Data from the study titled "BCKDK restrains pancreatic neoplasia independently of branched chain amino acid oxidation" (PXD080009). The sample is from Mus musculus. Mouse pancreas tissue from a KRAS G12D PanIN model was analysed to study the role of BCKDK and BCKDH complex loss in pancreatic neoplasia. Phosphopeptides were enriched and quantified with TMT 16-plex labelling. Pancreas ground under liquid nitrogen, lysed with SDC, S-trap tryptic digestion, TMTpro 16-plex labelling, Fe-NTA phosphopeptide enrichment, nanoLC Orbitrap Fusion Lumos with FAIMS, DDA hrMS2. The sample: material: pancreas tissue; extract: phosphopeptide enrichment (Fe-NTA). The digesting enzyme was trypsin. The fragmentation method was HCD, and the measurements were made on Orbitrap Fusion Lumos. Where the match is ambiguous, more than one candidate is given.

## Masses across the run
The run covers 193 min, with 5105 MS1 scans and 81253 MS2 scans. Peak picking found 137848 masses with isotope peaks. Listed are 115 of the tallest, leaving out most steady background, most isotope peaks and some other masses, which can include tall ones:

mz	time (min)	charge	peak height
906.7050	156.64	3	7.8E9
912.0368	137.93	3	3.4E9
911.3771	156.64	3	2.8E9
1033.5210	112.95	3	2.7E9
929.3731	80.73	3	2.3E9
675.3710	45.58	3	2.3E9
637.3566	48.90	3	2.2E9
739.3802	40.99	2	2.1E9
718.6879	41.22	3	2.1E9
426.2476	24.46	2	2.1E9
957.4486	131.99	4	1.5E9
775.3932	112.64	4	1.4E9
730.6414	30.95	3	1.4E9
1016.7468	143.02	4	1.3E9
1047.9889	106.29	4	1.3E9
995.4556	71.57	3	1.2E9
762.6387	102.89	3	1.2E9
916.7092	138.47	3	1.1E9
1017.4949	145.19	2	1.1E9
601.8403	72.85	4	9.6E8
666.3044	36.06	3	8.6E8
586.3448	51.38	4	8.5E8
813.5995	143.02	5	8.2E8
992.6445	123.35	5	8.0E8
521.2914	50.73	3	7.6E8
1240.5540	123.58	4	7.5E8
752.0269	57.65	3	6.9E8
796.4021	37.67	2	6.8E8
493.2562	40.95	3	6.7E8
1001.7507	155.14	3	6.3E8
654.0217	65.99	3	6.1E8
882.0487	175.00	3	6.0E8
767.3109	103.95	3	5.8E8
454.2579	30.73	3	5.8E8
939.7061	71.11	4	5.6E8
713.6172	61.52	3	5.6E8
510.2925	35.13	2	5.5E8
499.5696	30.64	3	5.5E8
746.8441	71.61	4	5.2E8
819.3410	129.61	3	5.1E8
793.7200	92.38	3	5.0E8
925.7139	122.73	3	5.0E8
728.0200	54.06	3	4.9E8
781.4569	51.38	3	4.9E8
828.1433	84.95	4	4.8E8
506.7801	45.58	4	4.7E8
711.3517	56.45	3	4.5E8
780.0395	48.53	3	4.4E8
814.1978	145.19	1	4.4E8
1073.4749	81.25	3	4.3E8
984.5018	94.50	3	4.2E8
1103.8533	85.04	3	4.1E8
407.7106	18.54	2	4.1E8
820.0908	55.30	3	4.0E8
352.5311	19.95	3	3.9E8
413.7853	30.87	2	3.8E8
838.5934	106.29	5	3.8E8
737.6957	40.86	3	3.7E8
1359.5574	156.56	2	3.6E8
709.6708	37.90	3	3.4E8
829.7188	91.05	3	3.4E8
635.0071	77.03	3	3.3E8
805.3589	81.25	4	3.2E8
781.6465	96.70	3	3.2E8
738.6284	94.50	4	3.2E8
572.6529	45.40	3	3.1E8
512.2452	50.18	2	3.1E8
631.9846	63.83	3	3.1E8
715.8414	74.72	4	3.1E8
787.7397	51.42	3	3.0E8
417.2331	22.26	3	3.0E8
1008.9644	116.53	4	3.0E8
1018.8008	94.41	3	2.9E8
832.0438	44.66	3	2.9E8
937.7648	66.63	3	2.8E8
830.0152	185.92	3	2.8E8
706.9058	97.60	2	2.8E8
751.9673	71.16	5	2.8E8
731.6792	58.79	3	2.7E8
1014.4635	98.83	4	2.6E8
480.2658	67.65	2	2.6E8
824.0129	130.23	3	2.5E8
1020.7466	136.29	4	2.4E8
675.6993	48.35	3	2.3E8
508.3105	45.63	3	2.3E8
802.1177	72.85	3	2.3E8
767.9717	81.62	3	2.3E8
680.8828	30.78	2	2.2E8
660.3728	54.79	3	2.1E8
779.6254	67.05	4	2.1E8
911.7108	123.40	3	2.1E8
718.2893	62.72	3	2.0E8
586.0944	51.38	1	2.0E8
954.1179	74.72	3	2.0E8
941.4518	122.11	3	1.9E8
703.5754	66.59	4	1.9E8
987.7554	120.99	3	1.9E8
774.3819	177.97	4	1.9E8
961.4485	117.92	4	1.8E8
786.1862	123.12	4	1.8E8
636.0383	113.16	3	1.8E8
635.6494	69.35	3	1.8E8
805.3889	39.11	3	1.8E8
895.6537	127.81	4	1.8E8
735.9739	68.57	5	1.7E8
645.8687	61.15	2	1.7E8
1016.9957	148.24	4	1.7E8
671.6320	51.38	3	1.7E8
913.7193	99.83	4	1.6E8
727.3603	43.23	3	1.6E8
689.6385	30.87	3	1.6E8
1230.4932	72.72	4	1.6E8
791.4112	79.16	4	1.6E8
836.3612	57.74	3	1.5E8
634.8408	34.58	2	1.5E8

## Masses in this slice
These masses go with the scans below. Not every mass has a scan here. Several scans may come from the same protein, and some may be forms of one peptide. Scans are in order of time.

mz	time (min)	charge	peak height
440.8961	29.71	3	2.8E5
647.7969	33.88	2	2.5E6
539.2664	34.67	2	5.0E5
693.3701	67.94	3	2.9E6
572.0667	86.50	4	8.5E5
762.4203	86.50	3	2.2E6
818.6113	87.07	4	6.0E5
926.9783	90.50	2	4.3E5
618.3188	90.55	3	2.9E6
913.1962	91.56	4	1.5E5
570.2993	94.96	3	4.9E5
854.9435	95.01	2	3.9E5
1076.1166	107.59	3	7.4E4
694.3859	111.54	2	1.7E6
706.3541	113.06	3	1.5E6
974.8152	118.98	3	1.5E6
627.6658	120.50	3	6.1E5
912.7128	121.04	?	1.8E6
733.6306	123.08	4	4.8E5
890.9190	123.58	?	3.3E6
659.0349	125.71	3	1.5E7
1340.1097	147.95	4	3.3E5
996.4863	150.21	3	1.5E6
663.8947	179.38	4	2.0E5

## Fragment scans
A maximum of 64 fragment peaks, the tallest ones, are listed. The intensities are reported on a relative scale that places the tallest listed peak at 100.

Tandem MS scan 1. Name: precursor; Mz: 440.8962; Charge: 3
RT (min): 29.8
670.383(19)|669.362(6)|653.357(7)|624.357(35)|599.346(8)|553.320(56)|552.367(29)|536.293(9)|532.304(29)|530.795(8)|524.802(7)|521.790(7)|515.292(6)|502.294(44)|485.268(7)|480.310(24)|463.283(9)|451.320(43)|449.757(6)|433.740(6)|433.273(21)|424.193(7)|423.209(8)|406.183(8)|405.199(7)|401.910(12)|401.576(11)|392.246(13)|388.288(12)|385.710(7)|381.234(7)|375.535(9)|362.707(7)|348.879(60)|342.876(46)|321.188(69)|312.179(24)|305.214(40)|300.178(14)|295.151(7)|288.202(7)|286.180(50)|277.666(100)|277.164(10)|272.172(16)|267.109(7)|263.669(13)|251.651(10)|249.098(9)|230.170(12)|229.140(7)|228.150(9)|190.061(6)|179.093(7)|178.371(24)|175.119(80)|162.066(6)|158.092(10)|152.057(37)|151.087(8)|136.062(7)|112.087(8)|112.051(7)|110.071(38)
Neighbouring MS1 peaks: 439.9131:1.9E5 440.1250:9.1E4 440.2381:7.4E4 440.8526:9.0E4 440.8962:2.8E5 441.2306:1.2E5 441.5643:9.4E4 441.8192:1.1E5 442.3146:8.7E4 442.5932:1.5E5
Marked peaks: 110.071 (immonium H); 112.087 (immonium R-NH3); 158.092 (y1-NH3+); 175.119 (y1+); 277.164 (y4++); 295.151 (y2-NH3+); 305.214 (tag ion); 312.179 (y2+); 423.209 (y3-NH3+); 433.273 (b1+); 502.294 (b2-H3PO4+); 524.802 (b7-H3PO4++); 536.293 (y4-NH3+); 553.320 (y4+); 599.346 (b3-H3PO4+); 624.357 (y5+); 670.383 (b4-H3PO4+)
Rank 1: (+304.21)-QS(+79.97)PALQHR
Confidence in the match: confident, 99%
Other possibilities: nothing close

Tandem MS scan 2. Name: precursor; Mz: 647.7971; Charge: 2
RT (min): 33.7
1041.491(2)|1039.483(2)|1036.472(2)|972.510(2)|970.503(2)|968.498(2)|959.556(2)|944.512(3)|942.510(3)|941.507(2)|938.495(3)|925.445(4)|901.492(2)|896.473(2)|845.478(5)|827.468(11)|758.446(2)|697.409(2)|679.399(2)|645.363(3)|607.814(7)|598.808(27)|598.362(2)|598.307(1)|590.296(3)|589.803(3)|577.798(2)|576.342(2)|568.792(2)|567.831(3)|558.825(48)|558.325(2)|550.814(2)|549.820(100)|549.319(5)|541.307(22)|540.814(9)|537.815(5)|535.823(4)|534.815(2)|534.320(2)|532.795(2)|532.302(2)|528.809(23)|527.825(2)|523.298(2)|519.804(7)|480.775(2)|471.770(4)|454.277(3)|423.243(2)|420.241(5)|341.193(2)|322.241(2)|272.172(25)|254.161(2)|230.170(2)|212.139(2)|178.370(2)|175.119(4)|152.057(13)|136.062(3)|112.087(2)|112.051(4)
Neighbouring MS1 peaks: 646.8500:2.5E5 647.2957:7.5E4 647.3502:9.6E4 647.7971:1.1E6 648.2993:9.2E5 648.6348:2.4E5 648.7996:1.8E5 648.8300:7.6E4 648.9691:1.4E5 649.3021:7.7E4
Marked peaks: 112.087 (immonium R-NH3); 175.119 (y1+); 254.161 (y2-H2O+); 272.172 (y2+); 341.193 (y3-H3PO4+); 420.241 (b1+); 454.277 (y4-H3PO4+); 558.325 (b2-H2O+); 576.342 (b2+); 598.808 (precursor-H3PO4++); 645.363 (b3-H3PO4+); 758.446 (b4-H3PO4+); 925.445 (b5-H3PO4+)
Rank 1: (+304.21)-DRS(+79.97)LS(+79.97)PR
Confidence in the match: confident, 99%
Other possibilities: nothing close

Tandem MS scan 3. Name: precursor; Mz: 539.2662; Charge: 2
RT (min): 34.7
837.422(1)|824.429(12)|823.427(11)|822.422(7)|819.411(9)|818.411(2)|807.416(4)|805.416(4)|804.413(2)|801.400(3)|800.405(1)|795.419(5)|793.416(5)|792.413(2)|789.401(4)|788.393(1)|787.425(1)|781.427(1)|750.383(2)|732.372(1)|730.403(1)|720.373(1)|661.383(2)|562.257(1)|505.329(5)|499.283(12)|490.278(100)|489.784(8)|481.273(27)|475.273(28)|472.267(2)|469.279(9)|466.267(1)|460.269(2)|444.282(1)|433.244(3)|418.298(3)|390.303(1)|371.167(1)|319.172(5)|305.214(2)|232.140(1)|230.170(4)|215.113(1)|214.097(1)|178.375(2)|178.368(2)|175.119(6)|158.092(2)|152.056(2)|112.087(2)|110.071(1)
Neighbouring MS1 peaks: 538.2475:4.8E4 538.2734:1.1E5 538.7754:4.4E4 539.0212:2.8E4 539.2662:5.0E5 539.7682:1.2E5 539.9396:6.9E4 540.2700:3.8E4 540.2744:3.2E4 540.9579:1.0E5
Marked peaks: 112.087 (immonium R-NH3); 158.092 (y1-NH3+); 175.119 (y1+); 215.113 (y2-NH3+); 232.140 (y2+); 305.214 (tag ion); 319.172 (y3+); 390.303 (a1+); 418.298 (b1+); 490.278 (precursor-H3PO4++); 505.329 (b2+); 562.257 (y6-H3PO4+); 661.383 (b4-H3PO4+)
Rank 1: (+304.21)-LSSS(+79.97)SGR
Confidence in the match: doubtful, 20%
Other possibilities: (+304.21)-ISSS(+79.97)SGR - doubtful, 20%; (+304.21)-LSS(+79.97)SSGR - doubtful, 20%; another sequence or form - tentative, 40%

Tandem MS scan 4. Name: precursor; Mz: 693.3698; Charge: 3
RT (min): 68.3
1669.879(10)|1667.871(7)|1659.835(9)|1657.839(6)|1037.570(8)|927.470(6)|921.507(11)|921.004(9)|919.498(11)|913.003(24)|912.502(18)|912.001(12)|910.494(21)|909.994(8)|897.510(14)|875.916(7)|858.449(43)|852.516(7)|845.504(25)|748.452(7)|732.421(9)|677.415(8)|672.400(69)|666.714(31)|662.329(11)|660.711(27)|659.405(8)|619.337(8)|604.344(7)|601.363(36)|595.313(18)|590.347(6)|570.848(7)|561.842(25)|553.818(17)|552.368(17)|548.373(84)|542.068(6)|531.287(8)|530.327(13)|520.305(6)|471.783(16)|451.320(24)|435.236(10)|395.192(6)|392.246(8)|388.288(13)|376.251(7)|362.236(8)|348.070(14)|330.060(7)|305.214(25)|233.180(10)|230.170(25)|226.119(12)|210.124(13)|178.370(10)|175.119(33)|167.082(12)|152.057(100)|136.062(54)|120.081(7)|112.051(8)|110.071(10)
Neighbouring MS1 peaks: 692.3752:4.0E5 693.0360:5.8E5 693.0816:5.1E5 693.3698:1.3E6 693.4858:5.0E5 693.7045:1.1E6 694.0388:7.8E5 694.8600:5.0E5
Marked peaks: 175.119 (y1+); 305.214 (tag ion); 392.246 (b1+); 520.305 (b2+); 531.287 (y4+); 561.842 (b5-H3PO4++); 660.711 (precursor-H3PO4+++); 662.329 (y5+); 858.449 (y7+); 927.470 (y8-H3PO4+)
Rank 1: (+304.21)-SQTK(+304.21)S(+79.97)PVMLQDR
Confidence in the match: fairly confident, 85%
Other possibilities: another sequence or form - doubtful, 15%
Further peaks fit a co-eluting peptide: (+304.21)-GPAAAPGAAS(+79.97)PPAEPK(+304.21), 3+, precursor 693.04. Ions: 451.320 (y1+); 530.327 (b3+); 548.373 (y2+); 601.363 (b4+); 672.400 (b5+); 677.415 (y3+); 748.452 (y4+); 845.504 (y5+); 897.510 (b8+)

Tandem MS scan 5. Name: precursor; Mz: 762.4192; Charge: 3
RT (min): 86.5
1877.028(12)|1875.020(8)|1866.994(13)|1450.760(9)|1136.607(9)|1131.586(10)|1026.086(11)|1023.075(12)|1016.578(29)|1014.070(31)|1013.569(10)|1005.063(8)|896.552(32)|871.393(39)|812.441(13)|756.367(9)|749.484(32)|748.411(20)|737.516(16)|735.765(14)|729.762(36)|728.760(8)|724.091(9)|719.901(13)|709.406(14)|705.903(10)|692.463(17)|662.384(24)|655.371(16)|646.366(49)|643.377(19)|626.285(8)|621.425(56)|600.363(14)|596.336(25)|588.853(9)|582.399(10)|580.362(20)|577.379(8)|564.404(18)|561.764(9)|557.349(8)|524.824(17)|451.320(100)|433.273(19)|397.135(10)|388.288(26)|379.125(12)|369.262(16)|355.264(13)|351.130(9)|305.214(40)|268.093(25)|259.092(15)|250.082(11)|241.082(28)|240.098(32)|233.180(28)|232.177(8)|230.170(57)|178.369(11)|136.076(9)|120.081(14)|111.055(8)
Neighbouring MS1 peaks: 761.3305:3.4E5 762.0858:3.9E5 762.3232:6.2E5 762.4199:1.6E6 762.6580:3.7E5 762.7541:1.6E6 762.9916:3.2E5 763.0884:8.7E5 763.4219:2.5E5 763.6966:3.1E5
Marked peaks: 120.081 (immonium F); 305.214 (tag ion); 369.262 (b1++); 451.320 (y1+); 524.824 (b6-H3PO4++); 564.404 (y2+); 588.853 (b7-H3PO4++); 621.425 (y3+); 646.366 (b8-H3PO4++); 692.463 (y4+); 719.901 (b9-H3PO4++); 729.762 (precursor-H3PO4+++); 737.516 (b1+); 748.411 (b10-H3PO4++); 749.484 (y5+); 812.441 (b12-H3PO4++); 896.552 (y6+); 1450.760 (y13-H3PO4+)
Rank 1: (+304.21)-K(+304.21)AGGGS(+79.97)QDFGAGLK(+304.21)
Confidence in the match: confident, 99%
Other possibilities: nothing close

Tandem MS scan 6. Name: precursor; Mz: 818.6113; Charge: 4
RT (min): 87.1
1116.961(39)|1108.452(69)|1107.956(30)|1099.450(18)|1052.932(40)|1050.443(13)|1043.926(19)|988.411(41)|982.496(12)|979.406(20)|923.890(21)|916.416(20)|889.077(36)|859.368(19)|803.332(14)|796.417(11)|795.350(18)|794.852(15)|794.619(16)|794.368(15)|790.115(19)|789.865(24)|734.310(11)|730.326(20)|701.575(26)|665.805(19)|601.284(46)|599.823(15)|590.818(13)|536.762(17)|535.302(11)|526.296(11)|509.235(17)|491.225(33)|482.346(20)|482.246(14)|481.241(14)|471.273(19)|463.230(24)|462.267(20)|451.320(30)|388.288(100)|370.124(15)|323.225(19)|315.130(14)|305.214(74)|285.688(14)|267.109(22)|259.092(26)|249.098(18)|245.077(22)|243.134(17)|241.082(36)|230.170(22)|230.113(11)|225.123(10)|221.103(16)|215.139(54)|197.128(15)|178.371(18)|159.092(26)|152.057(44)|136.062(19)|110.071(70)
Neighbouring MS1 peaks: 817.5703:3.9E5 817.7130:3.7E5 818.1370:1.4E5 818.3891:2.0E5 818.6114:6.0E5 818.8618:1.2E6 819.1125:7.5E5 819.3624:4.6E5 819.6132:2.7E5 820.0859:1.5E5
Marked peaks: -
Rank 1: unknown

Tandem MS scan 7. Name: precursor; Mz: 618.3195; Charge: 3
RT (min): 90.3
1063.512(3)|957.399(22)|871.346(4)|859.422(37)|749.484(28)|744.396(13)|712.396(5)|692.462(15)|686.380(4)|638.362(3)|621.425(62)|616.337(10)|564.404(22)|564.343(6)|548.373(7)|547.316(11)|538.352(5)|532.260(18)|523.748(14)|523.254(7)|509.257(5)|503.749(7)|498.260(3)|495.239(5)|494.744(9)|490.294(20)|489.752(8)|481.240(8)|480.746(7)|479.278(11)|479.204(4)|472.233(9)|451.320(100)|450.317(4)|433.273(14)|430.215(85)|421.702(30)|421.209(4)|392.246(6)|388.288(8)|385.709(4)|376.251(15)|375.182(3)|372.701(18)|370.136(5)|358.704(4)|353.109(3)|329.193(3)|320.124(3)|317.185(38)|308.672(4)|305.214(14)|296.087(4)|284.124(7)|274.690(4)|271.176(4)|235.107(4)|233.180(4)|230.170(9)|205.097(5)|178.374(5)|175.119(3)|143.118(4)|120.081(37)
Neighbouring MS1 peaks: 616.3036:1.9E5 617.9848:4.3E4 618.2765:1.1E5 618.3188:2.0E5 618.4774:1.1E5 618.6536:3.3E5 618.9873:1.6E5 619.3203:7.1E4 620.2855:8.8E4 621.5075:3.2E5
Relative to scan 5, the neutral mass is about 432.30 Da lighter. The peaks in common include scan 5's y1+, y2+, y3+, y4+ and y5+.
Marked peaks: 120.081 (immonium F); 205.097 (int. FG); 305.214 (tag ion); 320.124 (int. DFG); 376.251 (b1+); 433.273 (b2+); 451.320 (y1+); 490.294 (b3+); 547.316 (b4+); 564.404 (y2+); 616.337 (b5-H3PO4+); 621.425 (y3+); 692.462 (y4+); 744.396 (b6-H3PO4+); 749.484 (y5+); 859.422 (b7-H3PO4+); 957.399 (b7+); 1063.512 (b9-H3PO4+)
Rank 1: (+304.21)-AGGGS(+79.97)QDFGAGLK(+304.21)
Confidence in the match: confident, 99%
Other possibilities: nothing close

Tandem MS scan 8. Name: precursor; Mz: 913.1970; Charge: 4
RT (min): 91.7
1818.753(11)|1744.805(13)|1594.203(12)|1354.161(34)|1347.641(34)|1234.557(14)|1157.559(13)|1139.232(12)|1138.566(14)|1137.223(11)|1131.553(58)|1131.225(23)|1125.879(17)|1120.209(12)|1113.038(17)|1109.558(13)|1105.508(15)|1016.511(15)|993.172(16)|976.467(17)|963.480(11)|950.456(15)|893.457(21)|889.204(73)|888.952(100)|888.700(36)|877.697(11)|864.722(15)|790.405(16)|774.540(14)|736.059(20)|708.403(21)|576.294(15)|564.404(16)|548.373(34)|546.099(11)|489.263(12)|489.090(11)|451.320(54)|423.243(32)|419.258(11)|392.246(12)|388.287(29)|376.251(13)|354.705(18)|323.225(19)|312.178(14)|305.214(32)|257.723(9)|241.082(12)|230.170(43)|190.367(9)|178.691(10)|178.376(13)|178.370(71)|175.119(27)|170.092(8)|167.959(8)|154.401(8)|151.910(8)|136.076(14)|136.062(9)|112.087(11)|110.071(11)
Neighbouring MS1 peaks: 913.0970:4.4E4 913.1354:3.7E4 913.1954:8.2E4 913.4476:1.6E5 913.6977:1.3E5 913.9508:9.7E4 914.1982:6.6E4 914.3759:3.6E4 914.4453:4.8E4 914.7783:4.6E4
Marked peaks: 112.087 (immonium R-NH3); 175.119 (y1+); 305.214 (tag ion); 392.246 (b1+); 423.243 (b5-H3PO4++); 489.263 (b2-H2O+); 576.294 (b3-H3PO4+); 790.405 (y7+); 888.700 (precursor-H3PO4++++); 888.952 (precursor-H3PO4++++ isotope); 889.204 (precursor-H3PO4++++ 2nd isotope); 950.456 (y17++); 976.467 (y9+); 1105.508 (y10+); 1113.038 (y20++); 1234.557 (y11+); 1347.641 (y12+); 1354.161 (y25++)
Rank 1: (+304.21)-SDS(+79.97)LRPALNSPVERPSPDLEEGEASVQTER
Confidence in the match: leaning, 70%
Other possibilities: (+304.21)-S(+79.97)DSLRPALNSPVERPSPDLEEGEASVQTER - doubtful, 20%
The peaks do not settle the modification site.

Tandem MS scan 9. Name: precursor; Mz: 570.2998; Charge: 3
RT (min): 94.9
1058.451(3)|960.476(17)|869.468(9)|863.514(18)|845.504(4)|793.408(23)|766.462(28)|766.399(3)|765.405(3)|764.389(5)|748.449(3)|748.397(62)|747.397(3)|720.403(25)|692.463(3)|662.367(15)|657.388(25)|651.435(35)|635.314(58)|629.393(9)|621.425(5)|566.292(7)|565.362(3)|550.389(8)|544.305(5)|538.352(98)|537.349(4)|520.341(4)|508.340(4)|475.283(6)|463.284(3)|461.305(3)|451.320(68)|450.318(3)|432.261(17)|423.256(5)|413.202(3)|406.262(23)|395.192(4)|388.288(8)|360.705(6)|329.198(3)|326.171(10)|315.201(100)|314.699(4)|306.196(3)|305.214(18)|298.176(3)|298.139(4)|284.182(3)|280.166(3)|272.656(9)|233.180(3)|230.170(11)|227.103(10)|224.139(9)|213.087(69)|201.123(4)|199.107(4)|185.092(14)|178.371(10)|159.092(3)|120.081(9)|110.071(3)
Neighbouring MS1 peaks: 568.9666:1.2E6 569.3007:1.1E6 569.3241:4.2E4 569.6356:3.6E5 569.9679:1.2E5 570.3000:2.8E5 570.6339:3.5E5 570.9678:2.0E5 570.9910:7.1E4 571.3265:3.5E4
Marked peaks: 185.092 (int. PD-CO); 201.123 (int. LS); 213.087 (int. PD); 305.214 (tag ion); 326.171 (int. LPD); 406.262 (b1+); 413.202 (int. PDLS); 423.256 (y5-H2O++); 432.261 (y5++); 451.320 (y1+); 520.341 (y2-H2O+); 538.352 (y2+); 566.292 (b2+); 635.314 (b3-H3PO4+); 651.435 (y3+); 748.397 (b4-H3PO4+); 748.449 (y4-H2O+); 766.462 (y4+); 845.504 (y5-H2O+); 863.514 (y5+); 960.476 (b6-H3PO4+); 1058.451 (b6+)
Rank 1: (+304.21)-TC(+57.02)S(+79.97)LPDLSK(+304.21)
Confidence in the match: confident, 99%
Other possibilities: nothing close

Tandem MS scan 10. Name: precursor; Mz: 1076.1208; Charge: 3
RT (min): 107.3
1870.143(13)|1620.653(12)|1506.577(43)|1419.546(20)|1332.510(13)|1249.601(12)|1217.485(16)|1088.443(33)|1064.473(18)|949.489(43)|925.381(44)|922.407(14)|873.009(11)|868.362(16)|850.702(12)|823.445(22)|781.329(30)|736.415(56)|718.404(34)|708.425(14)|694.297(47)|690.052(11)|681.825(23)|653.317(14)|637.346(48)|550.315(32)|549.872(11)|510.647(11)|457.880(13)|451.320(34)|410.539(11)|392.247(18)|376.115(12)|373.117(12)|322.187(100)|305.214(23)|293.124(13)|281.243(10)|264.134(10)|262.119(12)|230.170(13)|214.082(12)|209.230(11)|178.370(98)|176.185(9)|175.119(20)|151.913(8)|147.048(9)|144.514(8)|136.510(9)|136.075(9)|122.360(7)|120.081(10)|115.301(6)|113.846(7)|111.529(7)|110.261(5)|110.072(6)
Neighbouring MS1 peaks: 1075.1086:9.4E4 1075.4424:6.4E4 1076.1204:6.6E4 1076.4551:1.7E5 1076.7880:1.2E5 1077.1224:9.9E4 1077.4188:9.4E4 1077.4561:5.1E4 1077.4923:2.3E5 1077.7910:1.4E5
Marked peaks: 120.081 (immonium F); 136.075 (immonium Y); 175.119 (y1+); 262.119 (int. GGF); 305.214 (tag ion); 322.187 (y2+); 373.117 (int. PC(+57.02)D); 392.247 (b1+); 550.315 (b3+); 637.346 (b4+); 694.297 (y5+); 708.425 (a5+); 718.404 (b5-H2O+); 736.415 (b5+); 781.329 (y6+); 823.445 (b6+); 868.362 (y7+); 925.381 (y8+); 949.489 (b8-H3PO4+); 1088.443 (y9+); 1217.485 (y10+); 1332.510 (y11+); 1419.546 (y12+); 1506.577 (y13+)
Rank 1: (+304.21)-SSASVSGS(+79.97)PSDGGFISSDEYGSSPC(+57.02)DFR
Confidence in the match: fairly confident, 95%
Other possibilities: nothing close

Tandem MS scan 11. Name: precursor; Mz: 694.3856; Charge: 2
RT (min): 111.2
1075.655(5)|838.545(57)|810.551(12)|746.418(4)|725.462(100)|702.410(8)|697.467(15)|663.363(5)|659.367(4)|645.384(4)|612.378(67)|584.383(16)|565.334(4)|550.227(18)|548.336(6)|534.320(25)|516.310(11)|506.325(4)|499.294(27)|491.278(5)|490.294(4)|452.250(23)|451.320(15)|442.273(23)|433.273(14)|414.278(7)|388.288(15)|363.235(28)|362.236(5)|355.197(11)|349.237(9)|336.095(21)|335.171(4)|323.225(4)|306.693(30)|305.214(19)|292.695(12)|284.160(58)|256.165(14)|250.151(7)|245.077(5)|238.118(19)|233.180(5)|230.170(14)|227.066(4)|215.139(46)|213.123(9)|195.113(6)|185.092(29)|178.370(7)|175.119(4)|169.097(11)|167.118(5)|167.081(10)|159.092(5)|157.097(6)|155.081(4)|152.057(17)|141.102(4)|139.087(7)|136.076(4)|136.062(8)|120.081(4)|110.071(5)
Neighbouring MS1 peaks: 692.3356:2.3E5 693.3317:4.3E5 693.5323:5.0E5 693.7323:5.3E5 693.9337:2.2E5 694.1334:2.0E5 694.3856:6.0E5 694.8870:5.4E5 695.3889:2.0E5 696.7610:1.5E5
Marked peaks: 110.071 (immonium H); 141.102 (int. PA-CO); 169.097 (int. PA); 215.139 (y2+); 284.160 (y3-H3PO4+); 305.214 (tag ion); 336.095 (int. PAS(+79.97)); 355.197 (y4-H3PO4+); 414.278 (a1+); 442.273 (b1+); 452.250 (y5-H3PO4+); 499.294 (b2+); 550.227 (y5+); 565.334 (y6-H3PO4+); 584.383 (a3+); 612.378 (b3+); 697.467 (a4+); 725.462 (b4+); 810.551 (a5+); 838.545 (b5+); 1075.655 (b8-H3PO4+)
Rank 1: (+304.21)-HGLLLPAS(+79.97)PV
Confidence in the match: confident, 99%
Other possibilities: nothing close

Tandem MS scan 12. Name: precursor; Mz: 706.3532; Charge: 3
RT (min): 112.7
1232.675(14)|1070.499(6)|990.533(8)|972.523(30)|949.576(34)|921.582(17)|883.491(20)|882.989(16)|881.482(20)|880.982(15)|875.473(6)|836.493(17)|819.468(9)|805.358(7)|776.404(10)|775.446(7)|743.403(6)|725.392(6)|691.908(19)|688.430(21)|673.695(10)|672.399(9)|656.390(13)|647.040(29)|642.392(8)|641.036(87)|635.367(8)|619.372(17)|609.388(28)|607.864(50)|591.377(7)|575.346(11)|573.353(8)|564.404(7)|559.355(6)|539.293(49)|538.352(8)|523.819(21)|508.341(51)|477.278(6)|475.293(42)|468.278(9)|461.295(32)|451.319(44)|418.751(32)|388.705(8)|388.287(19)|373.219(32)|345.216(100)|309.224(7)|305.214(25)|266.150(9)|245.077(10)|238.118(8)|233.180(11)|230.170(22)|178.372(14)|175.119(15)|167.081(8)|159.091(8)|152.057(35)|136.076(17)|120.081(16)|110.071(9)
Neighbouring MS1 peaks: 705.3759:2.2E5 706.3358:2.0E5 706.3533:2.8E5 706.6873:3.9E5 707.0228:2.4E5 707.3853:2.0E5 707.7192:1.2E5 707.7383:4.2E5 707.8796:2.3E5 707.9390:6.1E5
Marked peaks: 120.081 (immonium F); 175.119 (y1+); 266.150 (int. PAP); 305.214 (tag ion); 345.216 (b3++); 373.219 (y3+); 418.751 (b4++); 475.293 (b5++); 523.819 (b6++); 539.293 (y5-H3PO4+); 573.353 (b7++); 607.864 (b8-H3PO4++); 656.390 (b9-H3PO4++); 672.399 (b3-NH3+); 673.695 (precursor-H3PO4+++); 691.908 (b10-H3PO4++); 805.358 (y7+); 819.468 (b4-NH3+); 836.493 (b4+); 921.582 (a5+); 949.576 (b5+); 1070.499 (y10-H3PO4+)
Rank 1: (+304.21)-RIDFIPVS(+79.97)PAPS(+79.97)PTR
Confidence in the match: confident, 98%
Other possibilities: nothing close

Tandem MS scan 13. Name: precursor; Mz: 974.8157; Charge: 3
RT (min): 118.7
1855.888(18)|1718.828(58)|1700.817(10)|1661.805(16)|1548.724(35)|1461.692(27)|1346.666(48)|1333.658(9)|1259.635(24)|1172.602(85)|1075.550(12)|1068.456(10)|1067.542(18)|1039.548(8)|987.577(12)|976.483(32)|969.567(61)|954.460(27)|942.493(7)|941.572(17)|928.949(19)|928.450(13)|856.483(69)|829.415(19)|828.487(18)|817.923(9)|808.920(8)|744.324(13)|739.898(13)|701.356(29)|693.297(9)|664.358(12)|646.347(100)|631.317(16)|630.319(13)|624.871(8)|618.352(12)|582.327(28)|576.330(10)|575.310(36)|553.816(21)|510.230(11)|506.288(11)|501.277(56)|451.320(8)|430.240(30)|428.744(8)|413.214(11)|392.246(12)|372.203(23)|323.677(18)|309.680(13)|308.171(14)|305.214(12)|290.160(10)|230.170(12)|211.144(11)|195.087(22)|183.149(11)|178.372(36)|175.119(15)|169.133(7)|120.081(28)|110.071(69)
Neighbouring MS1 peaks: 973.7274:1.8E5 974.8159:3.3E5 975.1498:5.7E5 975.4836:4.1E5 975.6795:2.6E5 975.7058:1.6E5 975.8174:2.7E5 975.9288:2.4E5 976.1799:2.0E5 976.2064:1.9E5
Marked peaks: 110.071 (immonium H); 120.081 (immonium F); 175.119 (y1+); 183.149 (int. PL-CO); 195.087 (int. HG); 211.144 (int. PL); 305.214 (tag ion); 308.171 (int. IHG); 392.246 (b1+); 413.214 (y4-NH3+); 430.240 (y4+); 501.277 (y5+); 506.288 (b2+); 553.816 (b8-H3PO4++); 575.310 (b3-H3PO4+); 582.327 (b9-H3PO4++); 630.319 (y6+); 631.317 (b9++); 646.347 (b4-H3PO4+); 701.356 (y7+); 739.898 (b12-H3PO4++); 744.324 (b4+); 829.415 (y8+); 856.483 (b6-H3PO4+); 928.450 (y18++); 928.949 (y18++ isotope); 954.460 (b6+); 969.567 (b7-H3PO4+); 976.483 (y9+); 1039.548 (a7+); 1067.542 (b7+); 1075.550 (y10+); 1172.602 (y11+); 1259.635 (y12+); 1346.666 (y13+); 1461.692 (y14+); 1548.724 (y15+); 1661.805 (y16+); 1700.817 (y17-H2O+); 1718.828 (y17+); 1855.888 (y18+)
Rank 1: (+304.21)-SNS(+79.97)APLIHGLSDSSPVFQAEAPSAR
Confidence in the match: confident, 98%
Other possibilities: nothing close

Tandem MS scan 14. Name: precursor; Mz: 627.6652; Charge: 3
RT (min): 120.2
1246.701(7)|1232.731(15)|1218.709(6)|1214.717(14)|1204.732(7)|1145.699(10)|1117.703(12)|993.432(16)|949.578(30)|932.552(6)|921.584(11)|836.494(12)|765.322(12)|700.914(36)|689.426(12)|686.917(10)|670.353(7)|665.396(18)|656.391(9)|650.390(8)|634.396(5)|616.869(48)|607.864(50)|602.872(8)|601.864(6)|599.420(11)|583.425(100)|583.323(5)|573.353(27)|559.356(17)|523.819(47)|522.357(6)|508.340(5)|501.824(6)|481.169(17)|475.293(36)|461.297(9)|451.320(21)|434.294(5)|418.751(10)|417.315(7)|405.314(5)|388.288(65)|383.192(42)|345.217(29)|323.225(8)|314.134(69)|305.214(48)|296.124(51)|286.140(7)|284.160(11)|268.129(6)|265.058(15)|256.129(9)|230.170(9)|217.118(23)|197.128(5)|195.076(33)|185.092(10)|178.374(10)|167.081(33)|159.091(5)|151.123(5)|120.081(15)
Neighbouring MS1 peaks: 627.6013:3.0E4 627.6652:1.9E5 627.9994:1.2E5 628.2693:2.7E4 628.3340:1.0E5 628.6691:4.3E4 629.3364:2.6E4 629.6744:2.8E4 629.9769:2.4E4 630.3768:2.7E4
Compared with scan 12, the neutral mass is about 236.06 Da lighter. The peaks in common include that scan's b3++, b4+, b4++, b5+, b5++, b6++ and b7++.
Marked peaks: 120.081 (immonium F); 167.081 (int. SP-H2O); 185.092 (int. SP); 197.128 (int. PV); 217.118 (y2+); 256.129 (int. SPA); 265.058 (int. PS(+79.97)); 284.160 (int. PVS); 286.140 (y3-H3PO4+); 305.214 (tag ion); 345.217 (b3++); 383.192 (y4-H3PO4+); 418.751 (b4++); 475.293 (b5++); 481.169 (y4+); 523.819 (b6++); 573.353 (b7++); 607.864 (b8-H2O++); 616.869 (b8++); 656.391 (b9-H2O++); 665.396 (b9++); 689.426 (b3+); 700.914 (b10++); 836.494 (b4+); 921.584 (a5+); 932.552 (b5-NH3+); 949.578 (b5+); 1117.703 (a7+); 1145.699 (b7+); 1204.732 (a8+); 1214.717 (b8-H2O+); 1232.731 (b8+)
Rank 1: (+304.21)-RIDFIPVSPAPS(+79.97)PT
Confidence in the match: confident, 99%
Other possibilities: nothing close

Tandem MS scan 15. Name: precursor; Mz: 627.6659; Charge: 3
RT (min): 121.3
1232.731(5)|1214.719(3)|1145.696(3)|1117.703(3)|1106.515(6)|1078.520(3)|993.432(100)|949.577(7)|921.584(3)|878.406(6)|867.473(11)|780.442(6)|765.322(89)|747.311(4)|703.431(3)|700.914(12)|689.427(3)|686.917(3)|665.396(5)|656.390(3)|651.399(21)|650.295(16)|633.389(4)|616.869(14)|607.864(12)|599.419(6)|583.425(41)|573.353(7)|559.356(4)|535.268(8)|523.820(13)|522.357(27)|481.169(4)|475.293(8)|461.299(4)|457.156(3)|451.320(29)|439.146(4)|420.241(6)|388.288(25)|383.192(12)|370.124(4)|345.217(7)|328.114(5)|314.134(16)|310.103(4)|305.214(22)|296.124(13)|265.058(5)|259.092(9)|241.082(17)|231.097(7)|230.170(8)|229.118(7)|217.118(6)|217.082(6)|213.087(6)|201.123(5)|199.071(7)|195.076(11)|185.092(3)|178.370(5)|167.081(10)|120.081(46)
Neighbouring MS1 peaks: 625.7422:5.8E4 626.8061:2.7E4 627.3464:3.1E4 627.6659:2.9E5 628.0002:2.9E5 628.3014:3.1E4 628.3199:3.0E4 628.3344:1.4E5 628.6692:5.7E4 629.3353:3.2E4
Same precursor as scan 14. Recurring here: that scan's b7+, b7++, b8+, b8++, b9++, b10++, y2+ and y4+.
Marked peaks: 120.081 (immonium F); 217.118 (y2+); 305.214 (tag ion); 345.217 (b3++); 383.192 (y4-H3PO4+); 475.293 (b5++); 481.169 (y4+); 523.820 (b6++); 573.353 (b7++); 607.864 (b8-H2O++); 616.869 (b8++); 656.390 (b9-H2O++); 665.396 (b9++); 689.427 (b3+); 700.914 (b10++); 921.584 (a5+); 949.577 (b5+); 1117.703 (a7+); 1145.696 (b7+); 1214.719 (b8-H2O+); 1232.731 (b8+)
Rank 1: (+304.21)-RIDFIPVSPAPS(+79.97)PT
Confidence in the match: confident, 99%
Other possibilities: nothing close

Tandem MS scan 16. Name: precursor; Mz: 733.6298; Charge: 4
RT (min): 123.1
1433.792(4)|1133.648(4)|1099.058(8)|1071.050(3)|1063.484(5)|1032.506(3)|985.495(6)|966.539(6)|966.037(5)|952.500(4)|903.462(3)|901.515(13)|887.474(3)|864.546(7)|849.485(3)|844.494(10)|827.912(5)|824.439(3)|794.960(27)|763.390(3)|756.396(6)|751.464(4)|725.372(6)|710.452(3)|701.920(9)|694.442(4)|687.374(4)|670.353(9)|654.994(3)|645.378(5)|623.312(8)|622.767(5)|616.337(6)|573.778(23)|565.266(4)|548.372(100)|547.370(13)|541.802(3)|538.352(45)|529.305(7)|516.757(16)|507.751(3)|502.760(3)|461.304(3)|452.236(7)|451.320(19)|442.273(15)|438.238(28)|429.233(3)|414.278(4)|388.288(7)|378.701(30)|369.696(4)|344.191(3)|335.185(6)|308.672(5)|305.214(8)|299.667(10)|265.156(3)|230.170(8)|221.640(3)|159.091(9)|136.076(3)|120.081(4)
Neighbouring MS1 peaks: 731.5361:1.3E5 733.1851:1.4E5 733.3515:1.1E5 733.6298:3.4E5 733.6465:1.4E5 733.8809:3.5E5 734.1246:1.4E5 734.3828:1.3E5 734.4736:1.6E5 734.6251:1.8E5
Marked peaks: 120.081 (immonium F); 159.091 (immonium W); 221.640 (b1++); 265.156 (b2++); 299.667 (b3-H2O++); 305.214 (tag ion); 308.672 (b3++); 335.185 (b4-H2O++); 344.191 (b4++); 378.701 (b5-H3PO4++); 414.278 (a1+); 442.273 (b1+); 451.320 (y1+); 452.236 (b6-H3PO4++); 516.757 (b7-H3PO4++); 529.305 (b2+); 538.352 (y2+); 573.778 (b8-H3PO4++); 616.337 (b3+); 622.767 (b8++); 623.312 (b9-H3PO4++); 645.378 (y10++); 687.374 (b4+); 694.442 (y4+); 701.920 (y11++); 751.464 (y5+); 756.396 (b5-H3PO4+); 794.960 (y12++); 844.494 (y13++); 864.546 (y6+); 901.515 (y14++); 903.462 (b6-H3PO4+); 966.037 (y15++); 966.539 (y15++ isotope); 985.495 (b15-H3PO4++); 1032.506 (b7-H3PO4+); 1099.058 (b18-H3PO4++); 1133.648 (y9+)
Rank 1: (+304.21)-HSSAS(+79.97)FENVWLRPGDLGGVSK(+304.21)
Confidence in the match: confident, 98%
Other possibilities: nothing close

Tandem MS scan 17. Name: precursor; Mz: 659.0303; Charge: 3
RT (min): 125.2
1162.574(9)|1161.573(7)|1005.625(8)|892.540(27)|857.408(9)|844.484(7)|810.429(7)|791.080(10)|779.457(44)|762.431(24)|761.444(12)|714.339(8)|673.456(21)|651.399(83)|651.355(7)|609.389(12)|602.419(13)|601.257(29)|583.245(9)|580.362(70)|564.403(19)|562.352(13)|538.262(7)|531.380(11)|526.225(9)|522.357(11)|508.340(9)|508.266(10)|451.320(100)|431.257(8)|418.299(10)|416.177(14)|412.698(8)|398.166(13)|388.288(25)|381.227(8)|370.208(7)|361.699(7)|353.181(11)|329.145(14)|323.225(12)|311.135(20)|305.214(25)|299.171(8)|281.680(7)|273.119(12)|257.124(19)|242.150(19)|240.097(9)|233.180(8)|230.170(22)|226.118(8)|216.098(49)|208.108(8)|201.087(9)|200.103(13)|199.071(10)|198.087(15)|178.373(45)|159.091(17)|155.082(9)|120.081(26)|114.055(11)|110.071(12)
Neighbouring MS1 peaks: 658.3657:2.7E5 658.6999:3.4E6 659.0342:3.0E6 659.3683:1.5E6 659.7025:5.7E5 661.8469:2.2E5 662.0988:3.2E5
Marked peaks: 114.055 (b1+); 198.087 (int. SQ-H2O); 200.103 (int. QA); 201.087 (b2+); 216.098 (int. SQ); 242.150 (int. IQ); 257.124 (int. QQ); 273.119 (int. SQG); 281.680 (y2-H2O++); 299.171 (int. QGI); 305.214 (tag ion); 311.135 (b3-H2O+); 329.145 (b3+); 370.208 (int. IQQ); 381.227 (y4-H2O++); 398.166 (b4-H2O+); 416.177 (b4+); 451.320 (y1+); 526.225 (b5-H2O+); 562.352 (y2-H2O+); 580.362 (y2+); 583.245 (b6-H2O+); 601.257 (b6+); 651.399 (y3+); 714.339 (b7+); 761.444 (y4-H2O+); 762.431 (y4-NH3+); 779.457 (y4+); 892.540 (y5+); 1005.625 (y6+)
Rank 1: (+42.01)-ASQSQGIQQLLQAEK(+304.21)
Confidence in the match: confident, 99%
Other possibilities: nothing close

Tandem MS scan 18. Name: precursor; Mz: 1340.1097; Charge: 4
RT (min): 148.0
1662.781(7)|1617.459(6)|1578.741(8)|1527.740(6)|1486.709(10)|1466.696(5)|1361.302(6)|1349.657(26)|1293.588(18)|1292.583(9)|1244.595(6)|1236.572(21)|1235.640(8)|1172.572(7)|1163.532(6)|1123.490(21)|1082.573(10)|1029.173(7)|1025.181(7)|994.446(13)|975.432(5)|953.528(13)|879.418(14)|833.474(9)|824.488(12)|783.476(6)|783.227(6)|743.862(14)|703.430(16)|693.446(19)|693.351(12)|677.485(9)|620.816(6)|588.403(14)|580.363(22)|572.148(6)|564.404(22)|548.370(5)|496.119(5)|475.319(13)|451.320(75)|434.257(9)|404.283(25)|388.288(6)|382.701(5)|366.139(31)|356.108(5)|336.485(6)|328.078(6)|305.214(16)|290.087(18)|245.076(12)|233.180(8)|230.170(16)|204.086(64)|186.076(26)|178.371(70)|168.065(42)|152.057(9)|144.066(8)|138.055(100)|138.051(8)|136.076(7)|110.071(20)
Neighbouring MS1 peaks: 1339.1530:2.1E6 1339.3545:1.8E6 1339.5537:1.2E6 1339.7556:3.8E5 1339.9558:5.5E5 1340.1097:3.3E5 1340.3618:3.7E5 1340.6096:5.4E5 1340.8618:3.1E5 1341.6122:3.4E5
Marked peaks: 110.071 (immonium H); 305.214 (tag ion); 434.257 (b1+); 451.320 (y1+); 580.363 (y2+); 693.351 (b3+); 693.446 (y3+); 743.862 (b10++); 824.488 (y4+); 879.418 (b5+); 953.528 (y5+); 994.446 (b6+); 1082.573 (y6+); 1123.490 (b7+); 1236.572 (b8+); 1349.657 (b9+); 1486.709 (b10+)
Rank 1: (+304.21)-EMQADDELLHPVGPDDK(+304.21)ITETEEDS(+79.97)DFTFS(+79.97)DEEMLEK(+304.21)
Confidence in the match: doubtful, 15%
Other possibilities: (+304.21)-EMQADDELLHPVGPDDK(+304.21)IT(+79.97)ETEEDS(+79.97)DFTFSDEEMLEK(+304.21) - doubtful, 10%; (+304.21)-EMQADDELLHPVGPDDK(+304.21)IT(+79.97)ETEEDSDFTFS(+79.97)DEEMLEK(+304.21) - doubtful, 10%; (+304.21)-EMQADDELLHPVGPDDK(+304.21)ITETEEDSDFT(+79.97)FS(+79.97)DEEMLEK(+304.21) - doubtful, 10%; another sequence or form - tentative, 55%
The peaks do not settle the modification site.

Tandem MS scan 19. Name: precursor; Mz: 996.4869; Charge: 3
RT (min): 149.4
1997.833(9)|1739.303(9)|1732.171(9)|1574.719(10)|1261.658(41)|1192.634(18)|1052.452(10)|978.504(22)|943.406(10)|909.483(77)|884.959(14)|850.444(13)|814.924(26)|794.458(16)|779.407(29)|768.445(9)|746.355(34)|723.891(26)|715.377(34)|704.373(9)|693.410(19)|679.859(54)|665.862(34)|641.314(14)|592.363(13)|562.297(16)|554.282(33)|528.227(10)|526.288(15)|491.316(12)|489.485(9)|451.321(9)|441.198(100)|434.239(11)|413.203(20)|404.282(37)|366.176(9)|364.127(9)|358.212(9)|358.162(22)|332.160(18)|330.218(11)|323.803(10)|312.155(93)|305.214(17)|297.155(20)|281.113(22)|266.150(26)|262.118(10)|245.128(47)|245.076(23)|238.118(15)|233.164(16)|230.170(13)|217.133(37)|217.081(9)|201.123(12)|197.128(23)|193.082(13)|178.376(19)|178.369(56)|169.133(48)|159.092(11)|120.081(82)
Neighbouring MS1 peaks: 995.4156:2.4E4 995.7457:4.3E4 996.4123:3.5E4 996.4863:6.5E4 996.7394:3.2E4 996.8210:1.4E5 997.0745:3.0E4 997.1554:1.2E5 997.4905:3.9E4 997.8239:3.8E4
Marked peaks: 120.081 (immonium F); 193.082 (y2+); 297.155 (int. PAQ); 305.214 (tag ion); 312.155 (int. PVD); 332.160 (int. SPF); 358.162 (int. DEL); 358.212 (int. PFI); 364.127 (int. PVS(+79.97)); 404.282 (b1+); 441.198 (int. PVDE); 491.316 (b2+); 554.282 (int. PVDEL); 592.363 (b3+); 641.314 (int. PVDELS); 693.410 (b4+); 746.355 (y7+); 794.458 (b5+); 909.483 (b6+); 978.504 (b7-H2O+); 1192.634 (b9+); 1261.658 (b10-H3PO4+)
Rank 1: (+304.21)-VSTTTDSPVS(+79.97)PAQAASPFIPVDELSS
Confidence in the match: fairly confident, 90%
Other possibilities: nothing close

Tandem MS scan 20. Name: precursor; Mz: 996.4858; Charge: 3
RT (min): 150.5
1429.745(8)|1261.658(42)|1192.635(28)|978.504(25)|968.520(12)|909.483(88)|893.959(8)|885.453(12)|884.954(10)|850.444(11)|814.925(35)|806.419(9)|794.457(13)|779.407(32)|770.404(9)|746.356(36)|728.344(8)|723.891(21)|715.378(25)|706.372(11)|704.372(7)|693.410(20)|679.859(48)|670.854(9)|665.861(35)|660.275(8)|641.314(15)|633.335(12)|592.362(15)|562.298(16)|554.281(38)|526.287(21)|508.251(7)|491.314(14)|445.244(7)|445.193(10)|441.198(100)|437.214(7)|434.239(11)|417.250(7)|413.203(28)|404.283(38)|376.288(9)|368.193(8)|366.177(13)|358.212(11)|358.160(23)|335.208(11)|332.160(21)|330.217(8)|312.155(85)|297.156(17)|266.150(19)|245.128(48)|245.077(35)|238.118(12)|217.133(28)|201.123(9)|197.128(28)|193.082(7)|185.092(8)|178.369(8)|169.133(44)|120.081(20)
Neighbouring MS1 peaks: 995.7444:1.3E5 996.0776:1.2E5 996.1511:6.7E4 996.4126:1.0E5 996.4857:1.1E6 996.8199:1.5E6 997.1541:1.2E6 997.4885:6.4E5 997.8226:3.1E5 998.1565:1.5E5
The same precursor as scan 19. Shared peaks include scan 19's b2+, b3+, b4+, b5+, b6+, b9+, y2+ and y7+.
Marked peaks: 120.081 (immonium F); 193.082 (y2+); 297.156 (int. PAQ); 312.155 (int. PVD); 332.160 (int. SPF); 358.160 (int. DEL); 358.212 (int. PFI); 368.193 (int. PAQA); 376.288 (a1+); 404.283 (b1+); 441.198 (int. PVDE); 445.193 (int. DELS); 445.244 (int. SPFI); 491.314 (b2+); 554.281 (int. PVDEL); 592.362 (b3+); 641.314 (int. PVDELS); 660.275 (int. PVS(+79.97)PAQ); 693.410 (b4+); 728.344 (y7-H2O+); 746.356 (y7+); 794.457 (b5+); 909.483 (b6+); 978.504 (b7-H2O+); 1192.635 (b9+); 1261.658 (b10-H3PO4+); 1429.745 (b12-H3PO4+)
Rank 1: (+304.21)-VSTTTDSPVS(+79.97)PAQAASPFIPVDELSS
Confidence in the match: fairly confident, 90%
Other possibilities: nothing close

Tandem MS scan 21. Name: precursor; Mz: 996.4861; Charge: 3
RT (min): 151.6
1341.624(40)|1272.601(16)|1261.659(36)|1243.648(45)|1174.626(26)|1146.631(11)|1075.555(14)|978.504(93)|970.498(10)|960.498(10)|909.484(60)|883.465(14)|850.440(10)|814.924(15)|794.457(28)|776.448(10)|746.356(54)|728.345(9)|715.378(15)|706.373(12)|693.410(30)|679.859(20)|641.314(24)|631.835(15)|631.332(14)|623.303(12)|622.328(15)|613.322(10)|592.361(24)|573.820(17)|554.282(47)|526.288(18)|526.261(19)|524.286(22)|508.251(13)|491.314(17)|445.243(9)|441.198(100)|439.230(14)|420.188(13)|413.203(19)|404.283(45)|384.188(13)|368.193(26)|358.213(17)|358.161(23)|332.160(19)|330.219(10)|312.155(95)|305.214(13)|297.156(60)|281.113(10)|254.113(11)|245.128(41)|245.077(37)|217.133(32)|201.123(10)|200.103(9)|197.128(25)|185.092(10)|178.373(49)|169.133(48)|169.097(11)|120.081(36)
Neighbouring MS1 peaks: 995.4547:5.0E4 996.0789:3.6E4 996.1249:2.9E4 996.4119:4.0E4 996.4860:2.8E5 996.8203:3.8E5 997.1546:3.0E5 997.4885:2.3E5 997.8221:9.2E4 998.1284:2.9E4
The same precursor as scan 20. A modification may sit on another residue here, which would move the fragments between the two sites. The peaks in common include scan 20's b1+, b2+, b3+, b4+, b5+, b6+ and y7+.
Marked peaks: 120.081 (immonium F); 297.156 (int. PAQ); 305.214 (tag ion); 312.155 (int. PVD); 332.160 (int. SPF); 358.161 (int. DEL); 358.213 (int. PFI); 368.193 (int. PAQA); 384.188 (int. SPAQ); 404.283 (b1+); 439.230 (int. PAQAA); 441.198 (int. PVDE); 445.243 (int. SPFI); 491.314 (b2+); 526.261 (int. PAQAAS); 554.282 (int. PVDEL); 592.361 (b3+); 641.314 (int. PVDELS); 693.410 (b4+); 728.345 (y7-H2O+); 746.356 (y7+); 776.448 (b5-H2O+); 794.457 (b5+); 909.484 (b6+); 978.504 (b7-H3PO4+); 1075.555 (b8-H3PO4+); 1174.626 (b9-H3PO4+); 1261.659 (b10-H3PO4+); 1272.601 (b9+); 1341.624 (b10-H2O+)
Rank 1: (+304.21)-VSTTTDS(+79.97)PVSPAQAASPFIPVDELSS
Confidence in the match: fairly confident, 90%
Other possibilities: nothing close

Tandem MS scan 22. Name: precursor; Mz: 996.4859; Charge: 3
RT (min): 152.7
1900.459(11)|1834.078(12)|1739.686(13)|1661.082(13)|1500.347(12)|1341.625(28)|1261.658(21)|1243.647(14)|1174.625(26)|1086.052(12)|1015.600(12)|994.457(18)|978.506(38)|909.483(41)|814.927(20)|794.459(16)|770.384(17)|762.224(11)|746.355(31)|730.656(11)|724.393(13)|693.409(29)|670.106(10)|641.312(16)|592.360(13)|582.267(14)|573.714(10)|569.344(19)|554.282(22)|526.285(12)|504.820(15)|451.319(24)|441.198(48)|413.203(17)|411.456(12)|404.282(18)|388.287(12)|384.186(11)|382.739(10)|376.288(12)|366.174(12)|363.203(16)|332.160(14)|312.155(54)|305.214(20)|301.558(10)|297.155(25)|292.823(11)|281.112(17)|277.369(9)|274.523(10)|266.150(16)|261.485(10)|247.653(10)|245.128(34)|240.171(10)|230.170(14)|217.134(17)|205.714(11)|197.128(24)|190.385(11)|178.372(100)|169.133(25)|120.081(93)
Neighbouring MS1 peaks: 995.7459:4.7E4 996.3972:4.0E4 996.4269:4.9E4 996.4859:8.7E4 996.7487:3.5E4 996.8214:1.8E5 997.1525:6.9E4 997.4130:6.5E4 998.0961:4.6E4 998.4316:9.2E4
Same precursor as scan 20, but 2 min later. A modification may sit on another residue here, which would move the fragments between the two sites. Shared peaks include that scan's b1+, b3+, b4+, b5+, b6+ and y7+.
Marked peaks: 120.081 (immonium F); 297.155 (int. PAQ); 305.214 (tag ion); 312.155 (int. PVD); 332.160 (int. SPF); 376.288 (a1+); 384.186 (int. SPAQ); 404.282 (b1+); 441.198 (int. PVDE); 554.282 (int. PVDEL); 592.360 (b3+); 641.312 (int. PVDELS); 693.409 (b4+); 746.355 (y7+); 794.459 (b5+); 909.483 (b6+); 978.506 (b7-H3PO4+); 1174.625 (b9-H3PO4+); 1261.658 (b10-H3PO4+); 1341.625 (b10-H2O+)
Rank 1: (+304.21)-VSTTTDS(+79.97)PVSPAQAASPFIPVDELSS
Confidence in the match: leaning, 80%
Other possibilities: (+304.21)-VSTTTDSPVS(+79.97)PAQAASPFIPVDELSS - doubtful, 10%
The peaks do not settle the modification site.

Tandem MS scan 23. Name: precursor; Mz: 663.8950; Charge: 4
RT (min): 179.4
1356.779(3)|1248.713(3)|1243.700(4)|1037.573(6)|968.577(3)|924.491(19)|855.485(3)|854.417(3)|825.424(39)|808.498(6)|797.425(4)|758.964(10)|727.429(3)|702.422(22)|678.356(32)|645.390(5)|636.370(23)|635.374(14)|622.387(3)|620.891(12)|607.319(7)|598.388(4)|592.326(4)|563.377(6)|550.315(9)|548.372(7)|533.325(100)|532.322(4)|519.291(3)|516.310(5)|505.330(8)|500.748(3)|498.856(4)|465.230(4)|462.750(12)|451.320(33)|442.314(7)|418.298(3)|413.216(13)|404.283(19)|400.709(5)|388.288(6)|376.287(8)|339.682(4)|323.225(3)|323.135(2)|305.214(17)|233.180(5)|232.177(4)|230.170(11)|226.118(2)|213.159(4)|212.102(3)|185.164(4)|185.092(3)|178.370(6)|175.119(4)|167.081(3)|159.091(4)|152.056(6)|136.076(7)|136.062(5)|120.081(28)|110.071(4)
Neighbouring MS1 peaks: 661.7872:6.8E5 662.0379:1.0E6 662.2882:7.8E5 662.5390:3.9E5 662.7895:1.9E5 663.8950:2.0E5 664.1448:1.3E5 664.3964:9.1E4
Marked peaks: 120.081 (immonium F); 136.076 (immonium Y); 305.214 (tag ion); 442.314 (y2++); 451.320 (y1+); 498.856 (y3++); 563.377 (y4++); 607.319 (b4+); 620.891 (y5++); 678.356 (b5+); 702.422 (y6++); 758.964 (y7++); 797.425 (a6+); 808.498 (y8++); 825.424 (b6+); 924.491 (b7+); 1037.573 (b8+)
Rank 1: (+304.21)-GMGGAFVLVLYDEIK(+304.21)K(+304.21)
Confidence in the match: confident, 99%
Other possibilities: nothing close

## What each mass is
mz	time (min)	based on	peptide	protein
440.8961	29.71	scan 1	(+304.21)-QS(+79.97)PALQHR	Magi3
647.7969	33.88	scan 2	(+304.21)-DRS(+79.97)LS(+79.97)PR	Magi3
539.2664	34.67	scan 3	(+304.21)-LSSS(+79.97)SGR (only a guess)	Irs1 (or a close relative), if the peptide is right
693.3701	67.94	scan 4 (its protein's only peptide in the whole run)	(+304.21)-SQTK(+304.21)S(+79.97)PVMLQDR	Tacc2 (rests on one peptide)
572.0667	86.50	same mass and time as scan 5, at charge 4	(+304.21)-K(+304.21)AGGGS(+79.97)QDFGAGLK(+304.21)	St14
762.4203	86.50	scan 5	(+304.21)-K(+304.21)AGGGS(+79.97)QDFGAGLK(+304.21)	St14
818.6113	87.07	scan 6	unlabelled	-
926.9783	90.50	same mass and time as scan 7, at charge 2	(+304.21)-AGGGS(+79.97)QDFGAGLK(+304.21)	St14
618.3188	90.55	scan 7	(+304.21)-AGGGS(+79.97)QDFGAGLK(+304.21)	St14
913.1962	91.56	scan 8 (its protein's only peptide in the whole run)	(+304.21)-SDS(+79.97)LRPALNSPVERPSPDLEEGEASVQTER (site uncertain)	Amfr (rests on one peptide)
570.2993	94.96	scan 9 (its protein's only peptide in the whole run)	(+304.21)-TC(+57.02)S(+79.97)LPDLSK(+304.21)	Nek1 (rests on one peptide)
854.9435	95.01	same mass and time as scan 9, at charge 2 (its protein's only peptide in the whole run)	(+304.21)-TC(+57.02)S(+79.97)LPDLSK(+304.21)	Nek1 (rests on one peptide)
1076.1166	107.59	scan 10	(+304.21)-SSASVSGS(+79.97)PSDGGFISSDEYGSSPC(+57.02)DFR	Irs1
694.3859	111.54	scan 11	(+304.21)-HGLLLPAS(+79.97)PV	Pabir1
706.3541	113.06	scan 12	(+304.21)-RIDFIPVS(+79.97)PAPS(+79.97)PTR	Pabir1
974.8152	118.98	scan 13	(+304.21)-SNS(+79.97)APLIHGLSDSSPVFQAEAPSAR	Pabir1
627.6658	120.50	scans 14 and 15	(+304.21)-RIDFIPVSPAPS(+79.97)PT	Pabir1
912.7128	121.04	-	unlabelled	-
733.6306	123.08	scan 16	(+304.21)-HSSAS(+79.97)FENVWLRPGDLGGVSK(+304.21)	Irs1
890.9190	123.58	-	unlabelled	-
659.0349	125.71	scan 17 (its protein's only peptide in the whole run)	(+42.01)-ASQSQGIQQLLQAEK(+304.21)	Atp6v1g1 (rests on one peptide)
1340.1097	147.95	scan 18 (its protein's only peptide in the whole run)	(+304.21)-EMQADDELLHPVGPDDK(+304.21)ITETEEDS(+79.97)DFTFS(+79.97)DEEMLEK(+304.21) (only a guess)	Riok2, if the peptide is right (rests on one peptide)
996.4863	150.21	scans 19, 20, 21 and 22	(+304.21)-VSTTTDS(+79.97)PVSPAQAASPFIPVDELSS	Pabir1
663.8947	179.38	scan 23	(+304.21)-GMGGAFVLVLYDEIK(+304.21)K(+304.21)	Slc25a4 (or a close relative)

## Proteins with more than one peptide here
- Scans 1 and 2: 2 peptides of Membrane-associated guanylate kinase, WW and PDZ domain-containing protein 3 (Magi3, Q9EQJ9). These scans cover residues 953-960 and 1253-1259 of its 1476 residues.
- Scans 5 and 7: 2 peptides of Suppressor of tumorigenicity 14 protein homolog (St14, P56677). These scans cover residues 8-21 of its 855 residues.
- Scans 10 and 16: 2 peptides of Insulin receptor substrate 1 (Irs1, P35569). These scans cover residues 407-434 and 1135-1155 of its 1233 residues. Scan 3 may belong here too.
- Scans 11, 12, 13, 14, 15, 19, 20, 21 and 22: 5 peptides of P2R1A-PPP2R2A-interacting phosphatase regulator 1 (Pabir1, Q9DB52). These scans cover residues 32-56, 66-75, 133-147 and 258-283 of its 284 residues.